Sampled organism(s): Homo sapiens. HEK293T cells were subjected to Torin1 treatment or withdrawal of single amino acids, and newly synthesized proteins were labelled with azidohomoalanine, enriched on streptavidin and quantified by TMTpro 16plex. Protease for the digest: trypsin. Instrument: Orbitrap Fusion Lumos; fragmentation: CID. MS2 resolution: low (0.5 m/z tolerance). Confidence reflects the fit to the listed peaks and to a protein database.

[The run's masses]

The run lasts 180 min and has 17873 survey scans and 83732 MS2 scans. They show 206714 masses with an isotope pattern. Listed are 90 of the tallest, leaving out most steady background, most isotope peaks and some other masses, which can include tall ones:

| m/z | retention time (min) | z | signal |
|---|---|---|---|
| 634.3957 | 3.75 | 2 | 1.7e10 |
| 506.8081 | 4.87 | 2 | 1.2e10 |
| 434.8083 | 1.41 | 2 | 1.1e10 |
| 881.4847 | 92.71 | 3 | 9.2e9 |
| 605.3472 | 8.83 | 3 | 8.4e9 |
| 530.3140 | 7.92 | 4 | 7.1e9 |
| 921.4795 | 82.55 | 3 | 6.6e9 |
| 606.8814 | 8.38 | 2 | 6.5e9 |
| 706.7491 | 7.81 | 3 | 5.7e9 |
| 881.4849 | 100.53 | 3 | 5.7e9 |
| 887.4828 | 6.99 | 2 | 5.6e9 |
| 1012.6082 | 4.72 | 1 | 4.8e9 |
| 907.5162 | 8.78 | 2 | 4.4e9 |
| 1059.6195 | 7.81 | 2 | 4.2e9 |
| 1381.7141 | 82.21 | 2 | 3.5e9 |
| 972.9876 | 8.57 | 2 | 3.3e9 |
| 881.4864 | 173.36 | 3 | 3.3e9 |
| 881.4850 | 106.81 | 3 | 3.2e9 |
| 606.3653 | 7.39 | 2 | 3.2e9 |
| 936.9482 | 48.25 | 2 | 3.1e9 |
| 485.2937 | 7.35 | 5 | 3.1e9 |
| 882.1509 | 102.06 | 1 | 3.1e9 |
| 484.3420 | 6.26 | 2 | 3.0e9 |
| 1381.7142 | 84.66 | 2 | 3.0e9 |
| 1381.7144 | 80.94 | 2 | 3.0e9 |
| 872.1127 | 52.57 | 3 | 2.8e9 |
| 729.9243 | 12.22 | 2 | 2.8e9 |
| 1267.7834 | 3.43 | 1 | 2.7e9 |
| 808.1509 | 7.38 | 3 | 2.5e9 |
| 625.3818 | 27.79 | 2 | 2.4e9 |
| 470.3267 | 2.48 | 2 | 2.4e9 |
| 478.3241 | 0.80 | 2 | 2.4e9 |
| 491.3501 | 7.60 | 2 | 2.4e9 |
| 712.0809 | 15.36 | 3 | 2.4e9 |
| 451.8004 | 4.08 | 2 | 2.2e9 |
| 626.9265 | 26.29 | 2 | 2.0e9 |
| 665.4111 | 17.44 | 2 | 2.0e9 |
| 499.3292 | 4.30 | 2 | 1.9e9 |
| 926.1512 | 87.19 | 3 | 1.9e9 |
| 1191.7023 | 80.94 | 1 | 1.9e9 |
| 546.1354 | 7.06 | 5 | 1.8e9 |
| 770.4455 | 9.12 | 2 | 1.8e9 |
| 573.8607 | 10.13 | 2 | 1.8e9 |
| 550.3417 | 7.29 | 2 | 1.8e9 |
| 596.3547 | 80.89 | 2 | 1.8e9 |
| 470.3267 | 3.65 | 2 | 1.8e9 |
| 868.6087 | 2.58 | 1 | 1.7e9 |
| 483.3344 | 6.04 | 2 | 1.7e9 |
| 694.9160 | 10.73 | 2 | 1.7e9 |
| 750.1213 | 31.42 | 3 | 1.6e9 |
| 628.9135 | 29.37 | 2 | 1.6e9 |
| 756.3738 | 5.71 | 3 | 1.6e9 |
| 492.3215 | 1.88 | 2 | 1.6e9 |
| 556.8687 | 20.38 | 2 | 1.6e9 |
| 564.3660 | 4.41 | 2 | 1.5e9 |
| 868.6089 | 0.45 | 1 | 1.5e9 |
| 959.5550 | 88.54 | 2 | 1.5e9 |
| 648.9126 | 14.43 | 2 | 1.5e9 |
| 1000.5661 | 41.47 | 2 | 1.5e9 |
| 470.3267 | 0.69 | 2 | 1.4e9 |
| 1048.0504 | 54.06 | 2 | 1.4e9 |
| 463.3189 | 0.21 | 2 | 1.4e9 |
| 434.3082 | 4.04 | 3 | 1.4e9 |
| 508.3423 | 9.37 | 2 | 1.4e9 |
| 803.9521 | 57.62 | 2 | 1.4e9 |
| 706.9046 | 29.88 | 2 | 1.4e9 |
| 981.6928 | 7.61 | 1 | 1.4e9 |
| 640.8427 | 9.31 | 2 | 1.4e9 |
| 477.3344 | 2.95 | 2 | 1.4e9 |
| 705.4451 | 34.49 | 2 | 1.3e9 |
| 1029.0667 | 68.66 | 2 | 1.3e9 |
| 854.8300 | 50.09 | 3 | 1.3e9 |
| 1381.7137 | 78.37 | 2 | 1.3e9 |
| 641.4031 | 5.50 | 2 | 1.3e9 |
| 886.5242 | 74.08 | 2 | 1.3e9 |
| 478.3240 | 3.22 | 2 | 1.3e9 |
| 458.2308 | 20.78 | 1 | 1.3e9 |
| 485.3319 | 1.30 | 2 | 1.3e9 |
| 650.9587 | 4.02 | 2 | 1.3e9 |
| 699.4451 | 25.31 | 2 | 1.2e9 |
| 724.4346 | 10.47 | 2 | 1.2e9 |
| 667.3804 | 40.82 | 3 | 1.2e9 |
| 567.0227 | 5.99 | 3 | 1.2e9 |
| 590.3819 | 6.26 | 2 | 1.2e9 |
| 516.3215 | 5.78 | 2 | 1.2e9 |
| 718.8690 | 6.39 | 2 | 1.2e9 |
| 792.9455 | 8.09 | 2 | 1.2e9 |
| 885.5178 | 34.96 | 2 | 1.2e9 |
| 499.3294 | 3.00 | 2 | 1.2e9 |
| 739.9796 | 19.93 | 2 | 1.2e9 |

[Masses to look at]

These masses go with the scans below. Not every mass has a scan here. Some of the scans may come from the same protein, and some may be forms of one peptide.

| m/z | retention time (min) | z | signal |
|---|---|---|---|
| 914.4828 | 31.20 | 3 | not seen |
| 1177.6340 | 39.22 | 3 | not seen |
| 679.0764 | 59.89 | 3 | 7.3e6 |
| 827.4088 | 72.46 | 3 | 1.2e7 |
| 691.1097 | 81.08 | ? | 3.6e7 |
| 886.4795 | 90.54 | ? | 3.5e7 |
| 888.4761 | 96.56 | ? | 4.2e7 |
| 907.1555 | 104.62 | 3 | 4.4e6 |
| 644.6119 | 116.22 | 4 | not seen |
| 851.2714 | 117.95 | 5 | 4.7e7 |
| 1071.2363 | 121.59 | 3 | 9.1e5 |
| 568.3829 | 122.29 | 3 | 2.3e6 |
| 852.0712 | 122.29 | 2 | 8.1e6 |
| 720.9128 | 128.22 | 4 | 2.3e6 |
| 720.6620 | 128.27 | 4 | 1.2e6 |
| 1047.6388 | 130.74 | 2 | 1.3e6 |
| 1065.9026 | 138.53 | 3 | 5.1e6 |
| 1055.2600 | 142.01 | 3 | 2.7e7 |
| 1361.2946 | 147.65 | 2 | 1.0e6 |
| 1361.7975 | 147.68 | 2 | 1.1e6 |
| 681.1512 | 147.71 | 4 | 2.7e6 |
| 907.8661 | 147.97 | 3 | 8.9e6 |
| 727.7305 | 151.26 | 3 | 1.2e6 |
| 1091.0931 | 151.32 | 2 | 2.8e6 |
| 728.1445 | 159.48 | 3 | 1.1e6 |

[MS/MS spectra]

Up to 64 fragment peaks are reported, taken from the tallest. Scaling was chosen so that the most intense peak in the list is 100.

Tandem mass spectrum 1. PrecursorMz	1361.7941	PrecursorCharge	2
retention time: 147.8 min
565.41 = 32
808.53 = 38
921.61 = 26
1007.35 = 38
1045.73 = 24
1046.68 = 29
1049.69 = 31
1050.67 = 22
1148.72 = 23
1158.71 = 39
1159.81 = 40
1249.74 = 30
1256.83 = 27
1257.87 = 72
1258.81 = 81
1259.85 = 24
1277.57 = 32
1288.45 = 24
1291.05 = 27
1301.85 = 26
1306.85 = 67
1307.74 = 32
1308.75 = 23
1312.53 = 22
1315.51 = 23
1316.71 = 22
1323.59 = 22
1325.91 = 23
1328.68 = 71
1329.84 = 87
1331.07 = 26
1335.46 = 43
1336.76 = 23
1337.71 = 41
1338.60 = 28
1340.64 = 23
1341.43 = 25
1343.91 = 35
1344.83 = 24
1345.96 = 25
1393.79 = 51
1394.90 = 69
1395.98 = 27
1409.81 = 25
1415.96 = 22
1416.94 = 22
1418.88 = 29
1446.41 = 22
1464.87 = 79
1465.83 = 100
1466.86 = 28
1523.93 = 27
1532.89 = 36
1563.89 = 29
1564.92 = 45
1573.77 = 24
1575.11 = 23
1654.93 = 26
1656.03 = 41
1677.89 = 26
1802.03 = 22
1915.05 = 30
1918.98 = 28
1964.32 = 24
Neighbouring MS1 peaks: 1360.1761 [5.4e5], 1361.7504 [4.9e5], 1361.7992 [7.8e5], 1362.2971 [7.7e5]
Fragment assignments: b2 = 565.41 | y5 = 808.53 | y6 = 921.61 | b7 = 1045.73 | y7 = 1049.69 | y7 13C = 1050.67 | y8 = 1148.72 | b8 = 1158.71 | y9 = 1249.74 | b9 = 1257.87 | y10 = 1306.85 | y10 13C = 1307.74 | y11 = 1393.79 | b11 = 1415.96 | b11 13C = 1416.94 | y12 = 1464.87 | y13 = 1563.89 | b14-NH3 = 1656.03
First choice: (tmtpro)-IFPAALQLVASGTVQLGENGK(tmtpro) at M+1
Reliability: 60%
Close rivals: (tmtpro)-IFPAALQ(deam)LVASGTVQLGENGK(tmtpro) (35%)
Deamidation and a 13C precursor both add about 1 Da.
From: Trifunctional purine biosynthetic protein adenosine-3 (GART, P22102)

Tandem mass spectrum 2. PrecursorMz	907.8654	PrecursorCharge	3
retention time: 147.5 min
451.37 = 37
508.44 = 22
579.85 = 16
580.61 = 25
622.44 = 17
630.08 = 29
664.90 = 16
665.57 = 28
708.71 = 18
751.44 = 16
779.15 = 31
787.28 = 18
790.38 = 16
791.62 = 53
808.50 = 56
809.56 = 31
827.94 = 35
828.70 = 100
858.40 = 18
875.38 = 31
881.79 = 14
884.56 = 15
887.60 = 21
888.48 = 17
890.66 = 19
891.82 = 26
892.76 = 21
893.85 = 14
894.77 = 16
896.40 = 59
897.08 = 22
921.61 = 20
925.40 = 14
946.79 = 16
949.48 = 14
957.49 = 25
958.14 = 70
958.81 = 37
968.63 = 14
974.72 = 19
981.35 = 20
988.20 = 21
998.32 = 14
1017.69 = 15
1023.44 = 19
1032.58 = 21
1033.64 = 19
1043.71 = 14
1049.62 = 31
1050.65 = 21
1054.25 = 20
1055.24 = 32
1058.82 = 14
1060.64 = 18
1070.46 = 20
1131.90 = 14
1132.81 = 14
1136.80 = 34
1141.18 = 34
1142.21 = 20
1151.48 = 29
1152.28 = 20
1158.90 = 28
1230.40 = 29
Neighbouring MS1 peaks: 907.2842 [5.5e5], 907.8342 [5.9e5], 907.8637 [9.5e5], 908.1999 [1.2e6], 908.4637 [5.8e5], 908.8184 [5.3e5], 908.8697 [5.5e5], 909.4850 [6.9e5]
Fragment assignments: y1 = 451.37 | y2 = 508.44 | y3 = 622.44 | b10++ = 664.90 | b11++ = 708.71 | y4 = 751.44 | y5 = 808.50 | y5 13C = 809.56 | y6 = 921.61 | a7 = 1017.69 | y7-NH3 = 1032.58 | y7 = 1049.62 | b8 = 1158.90
First choice: (tmtpro)-IFPAALQLVASGTVQLGENGK(tmtpro)
Reliability: 90%
From: Trifunctional purine biosynthetic protein adenosine-3 (GART, P22102)

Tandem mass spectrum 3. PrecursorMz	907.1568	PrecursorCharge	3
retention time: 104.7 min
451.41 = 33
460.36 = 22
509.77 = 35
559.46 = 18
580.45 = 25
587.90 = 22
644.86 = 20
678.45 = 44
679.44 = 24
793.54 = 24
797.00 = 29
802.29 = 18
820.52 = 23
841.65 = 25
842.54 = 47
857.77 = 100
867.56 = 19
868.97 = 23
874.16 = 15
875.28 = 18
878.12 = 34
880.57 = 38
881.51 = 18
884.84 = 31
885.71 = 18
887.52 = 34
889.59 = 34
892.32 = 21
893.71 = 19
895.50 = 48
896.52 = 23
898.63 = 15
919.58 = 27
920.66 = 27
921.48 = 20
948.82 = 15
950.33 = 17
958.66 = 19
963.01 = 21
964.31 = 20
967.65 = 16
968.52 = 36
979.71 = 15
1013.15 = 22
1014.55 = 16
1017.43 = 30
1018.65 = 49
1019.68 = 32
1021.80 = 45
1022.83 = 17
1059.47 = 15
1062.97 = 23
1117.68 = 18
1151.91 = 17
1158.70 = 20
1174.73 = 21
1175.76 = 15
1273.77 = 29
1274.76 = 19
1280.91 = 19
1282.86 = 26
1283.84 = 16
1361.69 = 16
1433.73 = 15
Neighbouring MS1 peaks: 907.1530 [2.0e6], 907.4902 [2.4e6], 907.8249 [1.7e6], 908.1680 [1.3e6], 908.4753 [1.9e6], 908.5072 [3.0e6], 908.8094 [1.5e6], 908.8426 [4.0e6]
Fragment assignments: y6 = 678.45 | y6 13C = 679.44 | y7 = 793.54 | y16++ = 802.29 | b5 = 820.52 | y8 = 880.57 | y8 13C = 881.51 | b6 = 919.58 | b16++ = 920.66 | b17++ = 964.31 | y9 = 1017.43 | b7 = 1018.65 | b7 13C = 1019.68 | b18++ = 1021.80 | b8 = 1117.68 | y23++ = 1151.91 | b9 = 1174.73 | b9 13C = 1175.76 | y13 = 1361.69
First choice: (tmtpro)-ITEGDVVVGIASSGLHSN(deam)GFSLVR
Reliability: 98%
From: Trifunctional purine biosynthetic protein adenosine-3 (GART, P22102)

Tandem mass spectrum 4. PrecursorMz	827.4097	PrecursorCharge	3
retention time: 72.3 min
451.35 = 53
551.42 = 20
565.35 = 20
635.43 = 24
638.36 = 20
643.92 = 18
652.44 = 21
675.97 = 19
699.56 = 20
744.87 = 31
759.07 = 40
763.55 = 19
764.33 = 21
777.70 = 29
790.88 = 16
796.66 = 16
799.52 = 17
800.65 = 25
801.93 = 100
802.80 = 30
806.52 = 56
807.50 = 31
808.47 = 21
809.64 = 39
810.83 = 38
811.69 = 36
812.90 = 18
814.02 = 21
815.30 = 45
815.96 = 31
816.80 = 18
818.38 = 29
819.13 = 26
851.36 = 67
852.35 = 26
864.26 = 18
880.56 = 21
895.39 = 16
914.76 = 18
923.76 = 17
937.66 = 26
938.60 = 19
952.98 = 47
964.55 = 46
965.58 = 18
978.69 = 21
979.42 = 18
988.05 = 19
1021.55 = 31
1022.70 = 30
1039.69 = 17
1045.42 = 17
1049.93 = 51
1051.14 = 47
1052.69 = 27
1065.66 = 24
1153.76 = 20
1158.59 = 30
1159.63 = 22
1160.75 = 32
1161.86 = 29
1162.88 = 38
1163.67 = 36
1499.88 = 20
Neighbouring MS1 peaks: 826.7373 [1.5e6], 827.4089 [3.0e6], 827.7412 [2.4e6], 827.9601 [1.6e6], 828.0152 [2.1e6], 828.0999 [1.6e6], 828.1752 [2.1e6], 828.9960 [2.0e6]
Fragment assignments: b2 or y9++ = 551.42 | y5 = 635.43 | b3 = 638.36 | y12-H2O++ = 699.56 | b10++ = 759.07 | y13-H2O++ = 763.55 | y6 = 764.33 | b4-H2O or b11-H2O++ = 806.52 | b11++ = 815.30 | y7 = 851.36 | y7 13C = 852.35 | b13-H2O++ = 914.76 | b13++ = 923.76 | b5 = 937.66 | b5 13C = 938.60 | y8 = 964.55 | b14++ = 988.05 | b15++ = 1052.69 | b6 = 1065.66 | b17++ = 1153.76 | y10 = 1158.59 | y10 13C = 1159.63
First choice: (tmtpro)-VFSWLQQEGHLSEEEMAR
Reliability: 99%
From: Trifunctional purine biosynthetic protein adenosine-3 (GART, P22102)

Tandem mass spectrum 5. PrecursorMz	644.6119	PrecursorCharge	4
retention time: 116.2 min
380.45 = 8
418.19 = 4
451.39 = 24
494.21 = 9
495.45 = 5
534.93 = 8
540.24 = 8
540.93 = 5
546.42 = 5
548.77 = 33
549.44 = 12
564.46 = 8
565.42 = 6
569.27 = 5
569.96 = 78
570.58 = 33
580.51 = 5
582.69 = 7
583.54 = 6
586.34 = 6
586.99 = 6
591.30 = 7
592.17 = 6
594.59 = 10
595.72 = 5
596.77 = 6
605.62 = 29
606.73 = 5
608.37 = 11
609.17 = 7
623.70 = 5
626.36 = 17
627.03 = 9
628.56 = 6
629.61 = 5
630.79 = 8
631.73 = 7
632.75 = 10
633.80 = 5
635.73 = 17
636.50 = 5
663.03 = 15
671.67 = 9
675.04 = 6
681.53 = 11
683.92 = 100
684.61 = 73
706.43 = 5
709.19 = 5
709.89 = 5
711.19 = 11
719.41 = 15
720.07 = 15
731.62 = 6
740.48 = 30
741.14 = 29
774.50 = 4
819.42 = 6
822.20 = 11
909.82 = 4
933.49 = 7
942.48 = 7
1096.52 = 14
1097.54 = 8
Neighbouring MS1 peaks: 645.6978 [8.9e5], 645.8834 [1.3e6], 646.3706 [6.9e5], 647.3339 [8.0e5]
Fragment assignments: y1 = 451.39 | y11+++ = 494.21 | b8++ or y12+++ = 548.77 | y8++ = 569.96 | b9++ = 605.62 | y9++ = 626.36 | b10++ = 663.03 | y10++ = 683.92 | b5 = 706.43 | b11++ = 719.41 | y11++ or y4-H2O = 740.48 | b6 = 819.42 | y12++ = 822.20 | b7 = 933.49 | y6 = 942.48 | b8 = 1096.52 | b8 13C = 1097.54
First choice: YHYELLNYIDLPVLAIHGK(tmtpro)
Reliability: 99%
From: ATP-dependent RNA helicase DDX18 (DDX18, Q9NVP1)

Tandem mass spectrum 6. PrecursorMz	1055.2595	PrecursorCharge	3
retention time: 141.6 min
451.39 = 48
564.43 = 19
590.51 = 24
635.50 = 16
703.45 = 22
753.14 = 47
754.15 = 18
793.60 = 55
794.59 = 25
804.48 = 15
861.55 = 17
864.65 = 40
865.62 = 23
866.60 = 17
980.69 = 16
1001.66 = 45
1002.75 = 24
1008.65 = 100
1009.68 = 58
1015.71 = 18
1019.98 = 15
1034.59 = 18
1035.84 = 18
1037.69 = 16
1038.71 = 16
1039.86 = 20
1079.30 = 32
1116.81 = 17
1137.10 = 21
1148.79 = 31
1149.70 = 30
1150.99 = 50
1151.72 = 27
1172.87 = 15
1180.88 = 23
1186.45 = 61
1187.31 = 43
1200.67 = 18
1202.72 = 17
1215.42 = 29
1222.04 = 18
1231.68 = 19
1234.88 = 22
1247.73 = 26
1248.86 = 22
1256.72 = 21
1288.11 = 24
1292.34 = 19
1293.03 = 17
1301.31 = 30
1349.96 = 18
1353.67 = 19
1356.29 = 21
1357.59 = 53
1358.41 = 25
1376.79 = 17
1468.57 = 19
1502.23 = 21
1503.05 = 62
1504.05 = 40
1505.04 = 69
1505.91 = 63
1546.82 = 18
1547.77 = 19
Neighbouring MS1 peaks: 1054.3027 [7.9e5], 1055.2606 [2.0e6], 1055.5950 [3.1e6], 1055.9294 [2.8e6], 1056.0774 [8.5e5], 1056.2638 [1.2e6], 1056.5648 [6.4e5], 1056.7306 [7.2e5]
Fragment assignments: y1 = 451.39 | y2 = 564.43 | b3 = 590.51 | y3 = 635.50 | b4 = 703.45 | b12++ = 753.14 | y5 = 793.60 | y5 13C = 794.59 | b5 = 804.48 | b6 = 861.55 | y6 = 864.65 | y6 13C = 865.62 | a7 = 980.69 | y7 = 1001.66 | y7 13C = 1002.75 | b7 or b17++ = 1008.65 | y8 = 1148.79 | b19++ = 1150.99 | y20++ = 1180.88 | b20++ = 1186.45 | b9 = 1234.88 | y9 = 1247.73 | y9 13C = 1248.86 | y22++ = 1288.11 | b24++ = 1357.59 | y10 = 1376.79 | y12 = 1546.82 | y12 13C = 1547.77
First choice: (tmtpro)-GVEITGFPEAQALGLEVFHAGTALK(tmtpro)
Reliability: 99%
From: Trifunctional purine biosynthetic protein adenosine-3 (GART, P22102)

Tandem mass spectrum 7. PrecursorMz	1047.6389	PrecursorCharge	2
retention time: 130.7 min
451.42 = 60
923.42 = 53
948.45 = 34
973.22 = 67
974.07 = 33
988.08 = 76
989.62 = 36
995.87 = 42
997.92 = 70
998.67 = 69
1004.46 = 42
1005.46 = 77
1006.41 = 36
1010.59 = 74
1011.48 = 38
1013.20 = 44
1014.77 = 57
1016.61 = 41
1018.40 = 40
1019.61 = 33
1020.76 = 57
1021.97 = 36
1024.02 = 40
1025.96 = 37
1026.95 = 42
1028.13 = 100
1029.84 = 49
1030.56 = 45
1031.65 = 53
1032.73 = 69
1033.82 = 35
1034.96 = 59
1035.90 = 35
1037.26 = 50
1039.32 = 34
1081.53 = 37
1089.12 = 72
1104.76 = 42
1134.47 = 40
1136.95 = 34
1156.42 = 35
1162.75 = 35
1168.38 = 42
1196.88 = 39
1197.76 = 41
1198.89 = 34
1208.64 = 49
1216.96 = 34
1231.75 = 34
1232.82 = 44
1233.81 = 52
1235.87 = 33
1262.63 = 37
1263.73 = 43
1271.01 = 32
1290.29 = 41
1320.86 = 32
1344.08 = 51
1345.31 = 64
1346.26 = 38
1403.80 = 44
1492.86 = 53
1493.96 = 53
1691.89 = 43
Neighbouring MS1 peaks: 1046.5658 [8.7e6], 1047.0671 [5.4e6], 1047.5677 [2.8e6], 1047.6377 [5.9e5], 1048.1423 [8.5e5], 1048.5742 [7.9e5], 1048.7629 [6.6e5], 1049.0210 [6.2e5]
Fragment assignments: y1 = 451.42 | y8 = 1032.73 | y8 13C = 1033.82 | b9 = 1232.82 | y10 = 1262.63
First choice: (tmtpro)-LDLSVTEAVVAGIAK(tmtpro)
Reliability: 55%
Close rivals: (tmtpro)-VQELVSALERLTK(tmtpro) (5%)
More than one peptide fits the precursor and some of the fragments.
From: Trifunctional purine biosynthetic protein adenosine-3 (GART, P22102), if the peptide is right

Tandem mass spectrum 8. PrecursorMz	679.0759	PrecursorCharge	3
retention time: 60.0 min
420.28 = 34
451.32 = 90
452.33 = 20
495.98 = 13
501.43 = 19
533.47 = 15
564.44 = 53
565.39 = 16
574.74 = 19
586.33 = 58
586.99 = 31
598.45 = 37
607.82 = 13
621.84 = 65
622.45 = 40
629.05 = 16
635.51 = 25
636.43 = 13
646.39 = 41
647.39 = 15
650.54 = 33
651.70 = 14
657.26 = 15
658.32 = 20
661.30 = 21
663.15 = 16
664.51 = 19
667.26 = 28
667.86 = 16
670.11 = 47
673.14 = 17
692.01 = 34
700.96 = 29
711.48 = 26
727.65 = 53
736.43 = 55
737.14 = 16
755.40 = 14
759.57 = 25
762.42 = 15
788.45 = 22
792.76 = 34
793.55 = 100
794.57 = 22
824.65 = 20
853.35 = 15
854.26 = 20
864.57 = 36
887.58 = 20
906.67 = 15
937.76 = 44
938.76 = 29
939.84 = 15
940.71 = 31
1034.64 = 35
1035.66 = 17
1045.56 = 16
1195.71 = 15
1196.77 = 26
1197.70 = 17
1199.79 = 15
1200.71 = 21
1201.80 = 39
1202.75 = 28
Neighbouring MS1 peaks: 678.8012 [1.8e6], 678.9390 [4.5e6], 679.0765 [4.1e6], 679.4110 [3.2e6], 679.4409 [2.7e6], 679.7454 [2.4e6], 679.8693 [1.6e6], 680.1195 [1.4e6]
Relative to scan 6, this peptide measures about 1128.55 Da lighter. Shared peaks include scan 6's y1, y2, y3, y5 and y6. Shifted by that mass, divided by the ion's charge: that scan's b19++ to 586.33 (b8++ here), b20++ to 621.84 (b9++ here).
Fragment assignments: y1 = 451.32 | y1 13C = 452.33 | y7++ = 501.43 | y2 = 564.44 | y2 13C = 565.39 | b8++ = 586.33 | b9++ = 621.84 | y3 = 635.51 | y3 13C = 636.43 | b10++ = 650.54 | precursor-H2O+++ = 673.14 | b11++ = 700.96 | y4 or b12++ = 736.43 | b5 = 788.45 | y5 = 793.55 | y5 13C = 794.57 | y6 = 864.57 | b6 = 887.58 | b7 = 1034.64 | b7 13C = 1035.66
First choice: (tmtpro)-ALGLEVFHAGTALK(tmtpro)
Reliability: 99%
From: Trifunctional purine biosynthetic protein adenosine-3 (GART, P22102)

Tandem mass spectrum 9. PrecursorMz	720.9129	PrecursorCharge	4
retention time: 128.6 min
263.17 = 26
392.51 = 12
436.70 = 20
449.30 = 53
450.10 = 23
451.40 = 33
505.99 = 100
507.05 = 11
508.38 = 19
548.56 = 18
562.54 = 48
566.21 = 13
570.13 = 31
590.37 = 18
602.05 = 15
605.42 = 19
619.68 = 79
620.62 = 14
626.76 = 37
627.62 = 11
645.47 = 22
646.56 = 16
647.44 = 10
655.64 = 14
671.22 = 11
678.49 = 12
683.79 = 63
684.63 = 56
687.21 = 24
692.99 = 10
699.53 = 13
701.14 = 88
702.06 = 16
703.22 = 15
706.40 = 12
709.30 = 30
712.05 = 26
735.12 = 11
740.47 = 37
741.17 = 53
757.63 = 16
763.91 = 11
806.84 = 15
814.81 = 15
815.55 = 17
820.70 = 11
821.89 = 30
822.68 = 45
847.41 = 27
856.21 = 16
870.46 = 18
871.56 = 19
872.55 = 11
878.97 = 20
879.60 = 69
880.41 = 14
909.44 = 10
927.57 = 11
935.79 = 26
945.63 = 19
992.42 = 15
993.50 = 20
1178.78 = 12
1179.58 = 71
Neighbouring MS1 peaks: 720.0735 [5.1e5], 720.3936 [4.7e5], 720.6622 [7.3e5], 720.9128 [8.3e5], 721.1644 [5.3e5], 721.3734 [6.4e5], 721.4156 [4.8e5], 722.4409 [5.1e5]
Fragment assignments: b4++ = 449.30 | y1 = 451.40 | b5++ = 505.99 | y2 = 508.38 | y12+++ = 548.56 | b6++ = 562.54 | y8++ = 570.13 | b2 = 605.42 | b7++ = 619.68 | y9++ = 626.76 | y3 = 645.47 | y10++ = 683.79 | b8++ = 701.14 | b9++ = 757.63 | b10++ = 814.81 | y12++ = 821.89 | b11++ = 871.56 | y13++ = 878.97 | y14++ = 935.79 | y15++ or b5-H2O = 992.42
First choice: (tmtpro)-YHYELLNYIDLPVLAIHGK(tmtpro) at M+1
Reliability: 95%
Close rivals: (tmtpro)-YHYELLN(deam)YIDLPVLAIHGK(tmtpro) (5%)
Deamidation and a 13C precursor both add about 1 Da.
From: ATP-dependent RNA helicase DDX18 (DDX18, Q9NVP1)

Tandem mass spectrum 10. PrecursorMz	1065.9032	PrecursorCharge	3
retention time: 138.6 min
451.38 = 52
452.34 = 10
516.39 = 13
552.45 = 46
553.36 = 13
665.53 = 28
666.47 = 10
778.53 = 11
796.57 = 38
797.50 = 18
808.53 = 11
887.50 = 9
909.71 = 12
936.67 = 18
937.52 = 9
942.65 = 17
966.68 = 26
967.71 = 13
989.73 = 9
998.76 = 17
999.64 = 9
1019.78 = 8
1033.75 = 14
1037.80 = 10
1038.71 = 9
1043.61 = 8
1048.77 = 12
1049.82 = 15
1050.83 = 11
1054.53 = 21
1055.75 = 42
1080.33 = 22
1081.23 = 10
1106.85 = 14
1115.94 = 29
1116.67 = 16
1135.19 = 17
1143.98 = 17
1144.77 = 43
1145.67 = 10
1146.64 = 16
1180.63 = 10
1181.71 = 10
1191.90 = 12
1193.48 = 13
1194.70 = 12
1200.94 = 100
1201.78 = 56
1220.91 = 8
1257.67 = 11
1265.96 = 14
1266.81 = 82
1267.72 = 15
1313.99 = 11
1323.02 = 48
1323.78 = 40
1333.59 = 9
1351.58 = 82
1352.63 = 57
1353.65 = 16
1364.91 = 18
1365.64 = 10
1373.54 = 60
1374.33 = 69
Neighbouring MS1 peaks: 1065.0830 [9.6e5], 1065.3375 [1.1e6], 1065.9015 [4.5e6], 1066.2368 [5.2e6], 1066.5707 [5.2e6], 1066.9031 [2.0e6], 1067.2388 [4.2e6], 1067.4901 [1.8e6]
Fragment assignments: y1 = 451.38 | y1 13C = 452.34 | y2 = 552.45 | y2 13C = 553.36 | y3 = 665.53 | y3 13C = 666.47 | y4-H2O = 778.53 | y4 = 796.57 | y4 13C = 797.50 | b5 = 808.53 | y5 = 909.71 | b6 = 936.67 | b6 13C = 937.52 | y6 = 966.68 | y6 13C = 967.71 | b16-H2O++ = 989.73 | b16++ = 998.76 | y7 = 1037.80 | b17++ = 1080.33 | b18-H2O++ = 1106.85 | b18++ = 1115.94 | b19-H2O++ = 1135.19 | b20-H2O++ = 1191.90 | b20++ or y8 = 1200.94 | y9 or b22-H2O++ = 1313.99 | b22++ = 1323.02 | b10 = 1351.58 | b10 13C = 1352.63 | b23++ = 1373.54
First choice: (tmtpro)-TVDGMQQEGTPYTGILYAGIMLTK(tmtpro)
Reliability: 99%
From: Trifunctional purine biosynthetic protein adenosine-3 (GART, P22102)

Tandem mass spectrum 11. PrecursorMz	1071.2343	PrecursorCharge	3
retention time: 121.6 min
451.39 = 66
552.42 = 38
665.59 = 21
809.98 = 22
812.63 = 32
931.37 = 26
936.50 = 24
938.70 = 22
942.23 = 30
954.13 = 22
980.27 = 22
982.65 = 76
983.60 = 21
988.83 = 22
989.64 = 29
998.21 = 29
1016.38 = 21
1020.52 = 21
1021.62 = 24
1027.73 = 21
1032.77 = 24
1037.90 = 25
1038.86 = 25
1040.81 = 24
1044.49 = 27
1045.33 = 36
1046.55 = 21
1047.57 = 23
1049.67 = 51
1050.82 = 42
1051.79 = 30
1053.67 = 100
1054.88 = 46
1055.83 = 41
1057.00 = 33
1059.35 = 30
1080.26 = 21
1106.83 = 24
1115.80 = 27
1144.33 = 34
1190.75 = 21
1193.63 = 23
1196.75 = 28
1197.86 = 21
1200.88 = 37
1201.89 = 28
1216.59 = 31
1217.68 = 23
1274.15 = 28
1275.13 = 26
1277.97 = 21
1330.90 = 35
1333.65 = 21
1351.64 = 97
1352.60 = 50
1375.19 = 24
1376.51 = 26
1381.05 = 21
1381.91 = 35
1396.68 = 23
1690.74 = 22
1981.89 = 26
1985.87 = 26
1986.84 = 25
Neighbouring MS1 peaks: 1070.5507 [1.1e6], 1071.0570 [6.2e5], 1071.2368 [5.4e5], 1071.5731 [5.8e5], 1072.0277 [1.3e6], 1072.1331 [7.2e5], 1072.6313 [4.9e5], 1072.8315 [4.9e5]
Compared with scan 10, this peptide measures about 15.99 Da heavier. The peaks in common include scan 10's b6, b10, b17++, b18++, y1 and y2. Shifted by that mass, divided by the ion's charge: that scan's b22++ to 1330.90, b23++ to 1381.05, y4 to 812.63, y6 to 982.65, y7 to 1053.67.
Fragment assignments: y1 = 451.39 | y2 = 552.42 | y3 or y9++ = 665.59 | y4 = 812.63 | y14++ = 931.37 | b6 = 936.50 | b15++ = 942.23 | y6 = 982.65 | y6 13C = 983.60 | b16-H2O++ = 989.64 | b7-NH3 = 1047.57 | y7 = 1053.67 | b17++ = 1080.26 | b18-H2O++ = 1106.83 | b18++ = 1115.80 | b19++ = 1144.33 | b8 = 1193.63 | b20++ = 1200.88 | y8 = 1216.59 | y8 13C = 1217.68 | b21++ = 1274.15 | b22++ = 1330.90 | b10-H2O = 1333.65 | b10 = 1351.64 | b10 13C = 1352.60 | b23++ = 1381.05
First choice: (tmtpro)-TVDGMQQEGTPYTGILYAGIM(ox)LTK(tmtpro)
Reliability: 90%
From: Trifunctional purine biosynthetic protein adenosine-3 (GART, P22102)

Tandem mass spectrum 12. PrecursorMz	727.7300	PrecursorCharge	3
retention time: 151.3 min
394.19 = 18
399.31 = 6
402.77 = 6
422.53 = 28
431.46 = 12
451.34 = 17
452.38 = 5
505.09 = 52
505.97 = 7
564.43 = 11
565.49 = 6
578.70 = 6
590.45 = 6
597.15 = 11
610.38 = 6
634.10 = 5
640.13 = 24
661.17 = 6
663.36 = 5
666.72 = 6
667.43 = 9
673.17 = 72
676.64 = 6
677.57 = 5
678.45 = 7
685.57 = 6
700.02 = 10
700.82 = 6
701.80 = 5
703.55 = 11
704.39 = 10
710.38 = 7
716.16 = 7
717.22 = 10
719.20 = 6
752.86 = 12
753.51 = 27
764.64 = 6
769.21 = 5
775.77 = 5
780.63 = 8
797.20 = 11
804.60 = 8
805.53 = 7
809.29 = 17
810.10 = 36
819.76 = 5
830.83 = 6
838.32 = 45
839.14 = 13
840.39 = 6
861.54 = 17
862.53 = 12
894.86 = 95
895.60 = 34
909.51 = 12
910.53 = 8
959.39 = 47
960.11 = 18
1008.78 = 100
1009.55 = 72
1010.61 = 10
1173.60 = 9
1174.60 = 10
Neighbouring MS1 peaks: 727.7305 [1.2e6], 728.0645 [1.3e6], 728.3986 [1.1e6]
Compared with scan 6, the neutral mass is about 982.59 Da lighter. Recurring here: scan 6's b3, b4, b5, b6 and b12++. Moved by the same mass: scan 6's y10 to 394.19 (y3 here), y12 to 564.43 (y5 here).
Fragment assignments: y3 = 394.19 | b6++ = 431.46 | b7++ = 505.09 | y5 = 564.43 | b3 = 590.45 | b4-H2O = 685.57 | b4 = 703.55 | b12++ = 752.86 | b5 = 804.60 | b14++ = 838.32 | b6 = 861.54 | b6 13C = 862.53 | b15++ = 894.86 | b16++ = 959.39 | b17++ or b7 = 1008.78 | y11 = 1173.60
First choice: (tmtpro)-GVEITGFPEAQALGLEVF
Reliability: 90%
From: Trifunctional purine biosynthetic protein adenosine-3 (GART, P22102)

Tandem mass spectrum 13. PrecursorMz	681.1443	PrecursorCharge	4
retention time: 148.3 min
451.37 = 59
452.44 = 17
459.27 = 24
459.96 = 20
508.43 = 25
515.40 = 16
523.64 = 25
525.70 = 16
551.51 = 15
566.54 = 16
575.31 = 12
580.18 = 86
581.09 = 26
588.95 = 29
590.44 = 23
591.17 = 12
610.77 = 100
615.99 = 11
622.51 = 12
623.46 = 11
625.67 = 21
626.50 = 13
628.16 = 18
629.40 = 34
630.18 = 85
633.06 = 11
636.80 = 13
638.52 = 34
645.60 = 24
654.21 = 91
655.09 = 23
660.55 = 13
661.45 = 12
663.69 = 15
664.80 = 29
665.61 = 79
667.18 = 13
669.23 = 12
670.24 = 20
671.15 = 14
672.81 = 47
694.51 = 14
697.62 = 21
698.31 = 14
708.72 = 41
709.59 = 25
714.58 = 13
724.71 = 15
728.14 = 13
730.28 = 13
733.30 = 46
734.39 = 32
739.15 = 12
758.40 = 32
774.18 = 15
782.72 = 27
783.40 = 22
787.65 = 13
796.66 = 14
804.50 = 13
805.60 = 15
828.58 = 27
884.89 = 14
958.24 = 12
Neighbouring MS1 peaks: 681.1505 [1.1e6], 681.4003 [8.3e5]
Same neutral mass as scan 2, in a different charge state. The peaks in common include scan 2's b11++, y1, y2 and y3.
Fragment assignments: y1 = 451.37 | y1 13C = 452.44 | y2 = 508.43 | y3 = 622.51 | y10++ = 654.21 | y11++ = 697.62 | b11++ = 708.72 | y12++ or b4 = 733.30 | y13++ = 782.72 | b13++ = 787.65 | b5 = 804.50
First choice: (tmtpro)-IFPAALQLVASGTVQLGENGK(tmtpro)
Reliability: 90%
From: Trifunctional purine biosynthetic protein adenosine-3 (GART, P22102)

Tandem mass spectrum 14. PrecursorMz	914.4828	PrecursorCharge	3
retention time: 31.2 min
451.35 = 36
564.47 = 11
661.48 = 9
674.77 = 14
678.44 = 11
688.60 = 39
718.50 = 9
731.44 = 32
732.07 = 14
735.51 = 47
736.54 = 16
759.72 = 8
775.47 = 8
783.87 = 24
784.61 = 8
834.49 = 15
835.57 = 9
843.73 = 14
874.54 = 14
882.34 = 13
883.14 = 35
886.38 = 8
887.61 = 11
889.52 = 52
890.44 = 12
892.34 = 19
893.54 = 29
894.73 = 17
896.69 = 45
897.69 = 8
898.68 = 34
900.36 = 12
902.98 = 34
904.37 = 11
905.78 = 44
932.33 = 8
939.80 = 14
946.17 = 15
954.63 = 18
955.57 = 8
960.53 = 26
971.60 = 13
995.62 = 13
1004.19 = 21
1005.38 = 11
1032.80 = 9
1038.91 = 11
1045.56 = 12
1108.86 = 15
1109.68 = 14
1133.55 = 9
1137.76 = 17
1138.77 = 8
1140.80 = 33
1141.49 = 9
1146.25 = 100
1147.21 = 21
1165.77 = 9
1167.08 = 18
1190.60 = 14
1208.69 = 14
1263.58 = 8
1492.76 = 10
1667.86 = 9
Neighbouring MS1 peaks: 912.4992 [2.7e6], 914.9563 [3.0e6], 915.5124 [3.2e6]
Fragment assignments: y1 = 451.35 | y2 = 564.47 | y3-NH3 = 661.48 | y3 = 678.44 | b4 = 688.60 | y4-NH3 = 718.50 | y4 = 735.51 | y4 13C = 736.54 | b5 = 775.47 | y5 = 834.49 | y5 13C = 835.57 | y6-H2O or b6-NH3 = 887.61 | b6 = 904.37 | y6 = 905.78 | b16++ = 954.63 | b17++ = 1004.19 | b18++ = 1032.80 | b8 = 1133.55 | b20++ = 1146.25 | b12 = 1492.76
First choice: (tmtpro)-NVGLSETQNGGMSQEAVGNIK(tmtpro)
Reliability: 99%
From: ATP-dependent RNA helicase DDX18 (DDX18, Q9NVP1)

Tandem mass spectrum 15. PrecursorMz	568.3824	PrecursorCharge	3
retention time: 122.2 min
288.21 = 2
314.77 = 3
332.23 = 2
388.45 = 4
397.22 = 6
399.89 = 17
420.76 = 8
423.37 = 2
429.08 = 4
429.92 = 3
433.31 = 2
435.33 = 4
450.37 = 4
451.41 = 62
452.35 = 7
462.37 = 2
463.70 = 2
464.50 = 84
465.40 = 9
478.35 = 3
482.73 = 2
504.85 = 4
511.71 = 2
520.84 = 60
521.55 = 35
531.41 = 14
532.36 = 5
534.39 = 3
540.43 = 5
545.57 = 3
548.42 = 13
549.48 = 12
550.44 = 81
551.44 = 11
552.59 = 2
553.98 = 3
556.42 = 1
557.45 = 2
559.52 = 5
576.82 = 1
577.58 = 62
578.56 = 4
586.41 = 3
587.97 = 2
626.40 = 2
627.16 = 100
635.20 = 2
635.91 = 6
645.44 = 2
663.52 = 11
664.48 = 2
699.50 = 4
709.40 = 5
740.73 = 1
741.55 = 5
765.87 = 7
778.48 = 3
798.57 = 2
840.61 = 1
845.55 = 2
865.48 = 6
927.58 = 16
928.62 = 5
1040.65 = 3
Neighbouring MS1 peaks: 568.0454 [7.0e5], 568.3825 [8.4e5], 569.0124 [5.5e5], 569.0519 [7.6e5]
Fragment assignments: b5++ = 399.89 | y1 = 451.41 | y1 13C = 452.35 | b6++ = 464.50 | b7++ = 520.84 | b2 = 531.41 | b2 13C = 532.36 | y2 = 550.44 | y2 13C = 551.44 | b8++ = 577.58 | b9++ = 627.16 | y3 = 663.52 | y3 13C = 664.48 | b4 = 699.50 | b5 = 798.57 | b6 = 927.58 | b6 13C = 928.62 | b7 = 1040.65
First choice: (tmtpro)-LIPAVELIVK(tmtpro)
Reliability: 99%
From: ATP-dependent RNA helicase DDX18 (DDX18, Q9NVP1)

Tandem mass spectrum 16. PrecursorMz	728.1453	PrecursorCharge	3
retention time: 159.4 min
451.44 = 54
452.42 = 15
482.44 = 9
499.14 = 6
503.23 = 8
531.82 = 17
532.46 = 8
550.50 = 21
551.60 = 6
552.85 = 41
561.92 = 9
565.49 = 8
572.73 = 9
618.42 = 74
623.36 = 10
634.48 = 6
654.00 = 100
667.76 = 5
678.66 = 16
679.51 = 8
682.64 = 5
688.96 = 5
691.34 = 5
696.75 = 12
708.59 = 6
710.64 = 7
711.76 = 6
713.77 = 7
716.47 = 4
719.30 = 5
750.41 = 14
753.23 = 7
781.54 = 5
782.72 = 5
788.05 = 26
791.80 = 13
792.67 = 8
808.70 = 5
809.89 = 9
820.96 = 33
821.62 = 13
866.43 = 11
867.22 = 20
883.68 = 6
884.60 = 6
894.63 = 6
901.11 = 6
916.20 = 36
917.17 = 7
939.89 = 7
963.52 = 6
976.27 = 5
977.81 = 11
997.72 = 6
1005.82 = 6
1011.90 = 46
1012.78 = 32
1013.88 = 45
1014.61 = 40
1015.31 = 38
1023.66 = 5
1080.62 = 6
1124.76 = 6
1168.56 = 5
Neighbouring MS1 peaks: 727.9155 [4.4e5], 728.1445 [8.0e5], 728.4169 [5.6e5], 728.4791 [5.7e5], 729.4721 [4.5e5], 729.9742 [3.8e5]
Fragment assignments: y1 = 451.44 | b2 = 565.49 | y4++ = 572.73 | y5++ = 623.36 | b3 = 678.66 | b3 13C = 679.51 | y6++ = 696.75 | y7++ = 753.23 | b4 = 791.80 | b4 13C = 792.67 | y8++ = 809.89 | y9++ = 866.43 | y2 = 883.68
First choice: (tmtpro)-FLLLFTFLK(tmtpro)K(tmtpro)
Reliability: 90%
From: ATP-dependent RNA helicase DDX18 (DDX18, Q9NVP1)

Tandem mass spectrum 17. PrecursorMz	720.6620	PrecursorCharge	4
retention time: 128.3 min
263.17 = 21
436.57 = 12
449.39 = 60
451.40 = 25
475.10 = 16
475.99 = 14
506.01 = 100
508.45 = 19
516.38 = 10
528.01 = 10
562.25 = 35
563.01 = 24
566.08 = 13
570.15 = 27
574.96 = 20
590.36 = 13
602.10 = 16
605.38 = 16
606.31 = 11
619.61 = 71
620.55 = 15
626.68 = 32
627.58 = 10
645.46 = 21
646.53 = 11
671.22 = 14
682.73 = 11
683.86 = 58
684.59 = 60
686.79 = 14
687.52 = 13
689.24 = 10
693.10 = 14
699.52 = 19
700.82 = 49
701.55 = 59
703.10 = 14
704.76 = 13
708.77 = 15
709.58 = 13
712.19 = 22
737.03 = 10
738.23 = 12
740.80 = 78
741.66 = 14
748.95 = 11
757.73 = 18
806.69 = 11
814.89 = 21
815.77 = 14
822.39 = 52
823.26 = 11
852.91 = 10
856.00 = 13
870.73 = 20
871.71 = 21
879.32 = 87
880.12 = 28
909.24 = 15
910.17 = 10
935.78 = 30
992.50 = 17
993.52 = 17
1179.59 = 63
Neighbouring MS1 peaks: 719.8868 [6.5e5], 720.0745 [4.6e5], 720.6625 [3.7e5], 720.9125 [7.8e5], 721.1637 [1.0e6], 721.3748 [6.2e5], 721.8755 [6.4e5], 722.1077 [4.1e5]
Relative to scan 5, this peptide measures about 304.20 Da heavier. The peaks in common include scan 5's y1, y8++, y9++, y10++ and y12++. Shifted by that mass, divided by the ion's charge: that scan's b9++ to 757.73, b10++ to 814.89, b11++ to 871.71.
Fragment assignments: b4++ = 449.39 | y1 = 451.40 | b5++ = 506.01 | y2 = 508.45 | b6++ = 562.25 | y8++ = 570.15 | b2 = 605.38 | b7++ = 619.61 | y9++ = 626.68 | y3 = 645.46 | y3 13C = 646.53 | y10++ = 683.86 | b8++ = 700.82 | y11++ = 740.80 | b9++ = 757.73 | b10++ = 814.89 | y12++ = 822.39 | b11++ = 871.71 | y13++ = 879.32 | y14++ = 935.78 | b5-H2O or y15++ = 992.50
First choice: (tmtpro)-YHYELLNYIDLPVLAIHGK(tmtpro)
Reliability: 99%
From: ATP-dependent RNA helicase DDX18 (DDX18, Q9NVP1)

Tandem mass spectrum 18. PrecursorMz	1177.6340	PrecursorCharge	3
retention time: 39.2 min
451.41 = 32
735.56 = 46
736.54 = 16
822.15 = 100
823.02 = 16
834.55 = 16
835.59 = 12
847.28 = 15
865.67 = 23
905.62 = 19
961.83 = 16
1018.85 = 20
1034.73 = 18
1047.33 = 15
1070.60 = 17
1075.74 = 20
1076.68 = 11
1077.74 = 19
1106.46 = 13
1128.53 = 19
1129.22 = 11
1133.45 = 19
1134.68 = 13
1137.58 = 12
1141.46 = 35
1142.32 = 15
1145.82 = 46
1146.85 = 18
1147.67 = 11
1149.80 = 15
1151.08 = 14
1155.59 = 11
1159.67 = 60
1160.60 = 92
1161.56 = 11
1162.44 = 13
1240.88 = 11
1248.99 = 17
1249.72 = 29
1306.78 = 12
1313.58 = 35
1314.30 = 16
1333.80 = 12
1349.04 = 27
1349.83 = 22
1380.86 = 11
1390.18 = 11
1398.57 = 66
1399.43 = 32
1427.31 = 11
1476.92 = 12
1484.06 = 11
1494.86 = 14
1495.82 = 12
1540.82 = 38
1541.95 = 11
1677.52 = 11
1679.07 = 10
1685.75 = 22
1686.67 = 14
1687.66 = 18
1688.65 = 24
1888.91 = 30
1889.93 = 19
Relative to scan 14, the neutral mass is about 789.45 Da heavier. Recurring here: scan 14's y1, y4, y5 and y6. Shifted by that mass, divided by the ion's charge: scan 14's b17++ to 1398.57 (b21++ here), b18++ to 1427.31 (b22++ here), b20++ to 1540.82 (b24++ here).
Fragment assignments: y1 = 451.41 | y4 = 735.56 | y4 13C = 736.54 | y5 = 834.55 | b10++ = 847.28 | b2 = 865.67 | y6 = 905.62 | b12++ = 961.83 | y7 = 1034.73 | b4-H2O or y18-H2O++ = 1075.74 | b16++ = 1141.46 | b6 = 1306.78 | b19++ = 1313.58 | y23++ = 1333.80 | y10 = 1380.86 | b21++ = 1398.57 | b22++ = 1427.31 | b8 = 1476.92 | y12 = 1494.86 | y12 13C = 1495.82 | b24++ = 1540.82
First choice: (tmtpro)-QK(tmtpro)PMNVGLSETQN(deam)GGMSQEAVGNIK(tmtpro)
Reliability: 75%
Close rivals: (tmtpro)-QK(tmtpro)PMNVGLSETQ(deam)NGGMSQEAVGNIK(tmtpro) (10%)
These differ only in where the modification sits.
From: ATP-dependent RNA helicase DDX18 (DDX18, Q9NVP1)

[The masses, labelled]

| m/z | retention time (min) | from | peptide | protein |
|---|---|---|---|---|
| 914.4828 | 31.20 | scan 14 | (tmtpro)-NVGLSETQNGGMSQEAVGNIK(tmtpro) | DDX18 |
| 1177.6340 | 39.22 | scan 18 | (tmtpro)-QK(tmtpro)PMNVGLSETQN(deam)GGMSQEAVGNIK(tmtpro) (site uncertain) | DDX18 |
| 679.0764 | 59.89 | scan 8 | (tmtpro)-ALGLEVFHAGTALK(tmtpro) | GART |
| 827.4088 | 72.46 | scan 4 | (tmtpro)-VFSWLQQEGHLSEEEMAR | GART |
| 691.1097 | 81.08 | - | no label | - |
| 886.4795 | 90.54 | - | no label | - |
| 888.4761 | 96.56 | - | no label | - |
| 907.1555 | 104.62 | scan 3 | (tmtpro)-ITEGDVVVGIASSGLHSN(deam)GFSLVR | GART |
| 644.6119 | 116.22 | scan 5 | YHYELLNYIDLPVLAIHGK(tmtpro) | DDX18 |
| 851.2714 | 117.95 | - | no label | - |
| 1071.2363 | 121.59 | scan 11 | (tmtpro)-TVDGMQQEGTPYTGILYAGIM(ox)LTK(tmtpro) | GART |
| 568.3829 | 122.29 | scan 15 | (tmtpro)-LIPAVELIVK(tmtpro) | DDX18 |
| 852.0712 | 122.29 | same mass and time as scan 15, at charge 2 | (tmtpro)-LIPAVELIVK(tmtpro) | DDX18 |
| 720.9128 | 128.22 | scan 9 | (tmtpro)-YHYELLNYIDLPVLAIHGK(tmtpro) at M+1 | DDX18 |
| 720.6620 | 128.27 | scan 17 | (tmtpro)-YHYELLNYIDLPVLAIHGK(tmtpro) | DDX18 |
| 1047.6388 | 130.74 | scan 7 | (tmtpro)-LDLSVTEAVVAGIAK(tmtpro) (uncertain) | GART, if the peptide is right |
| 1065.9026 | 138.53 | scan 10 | (tmtpro)-TVDGMQQEGTPYTGILYAGIMLTK(tmtpro) | GART |
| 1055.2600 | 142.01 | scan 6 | (tmtpro)-GVEITGFPEAQALGLEVFHAGTALK(tmtpro) | GART |
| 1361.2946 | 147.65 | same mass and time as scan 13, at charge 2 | (tmtpro)-IFPAALQLVASGTVQLGENGK(tmtpro) | GART |
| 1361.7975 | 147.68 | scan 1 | (tmtpro)-IFPAALQLVASGTVQLGENGK(tmtpro) at M+1 (uncertain) | GART |
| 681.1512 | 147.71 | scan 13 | (tmtpro)-IFPAALQLVASGTVQLGENGK(tmtpro) | GART |
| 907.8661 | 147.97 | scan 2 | (tmtpro)-IFPAALQLVASGTVQLGENGK(tmtpro) | GART |
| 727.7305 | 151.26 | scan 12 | (tmtpro)-GVEITGFPEAQALGLEVF | GART |
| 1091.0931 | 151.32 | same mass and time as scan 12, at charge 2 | (tmtpro)-GVEITGFPEAQALGLEVF | GART |
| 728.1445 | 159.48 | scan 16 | (tmtpro)-FLLLFTFLK(tmtpro)K(tmtpro) | DDX18 |

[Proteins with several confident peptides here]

- Scans 1, 2, 3, 4, 6, 8, 10, 11, 12 and 13: 7 peptides of Trifunctional purine biosynthetic protein adenosine-3 (GART, P22102). These scans cover residues 258-281, 351-375, 605-628, 712-729 and 983-1003 of its 1010 residues. Scan 7 may belong here too.
- Scans 5, 9, 14, 15, 16, 17 and 18: 5 peptides of ATP-dependent RNA helicase DDX18 (DDX18, Q9NVP1). These scans cover residues 58-82, 234-243, 413-422 and 440-458 of its 670 residues.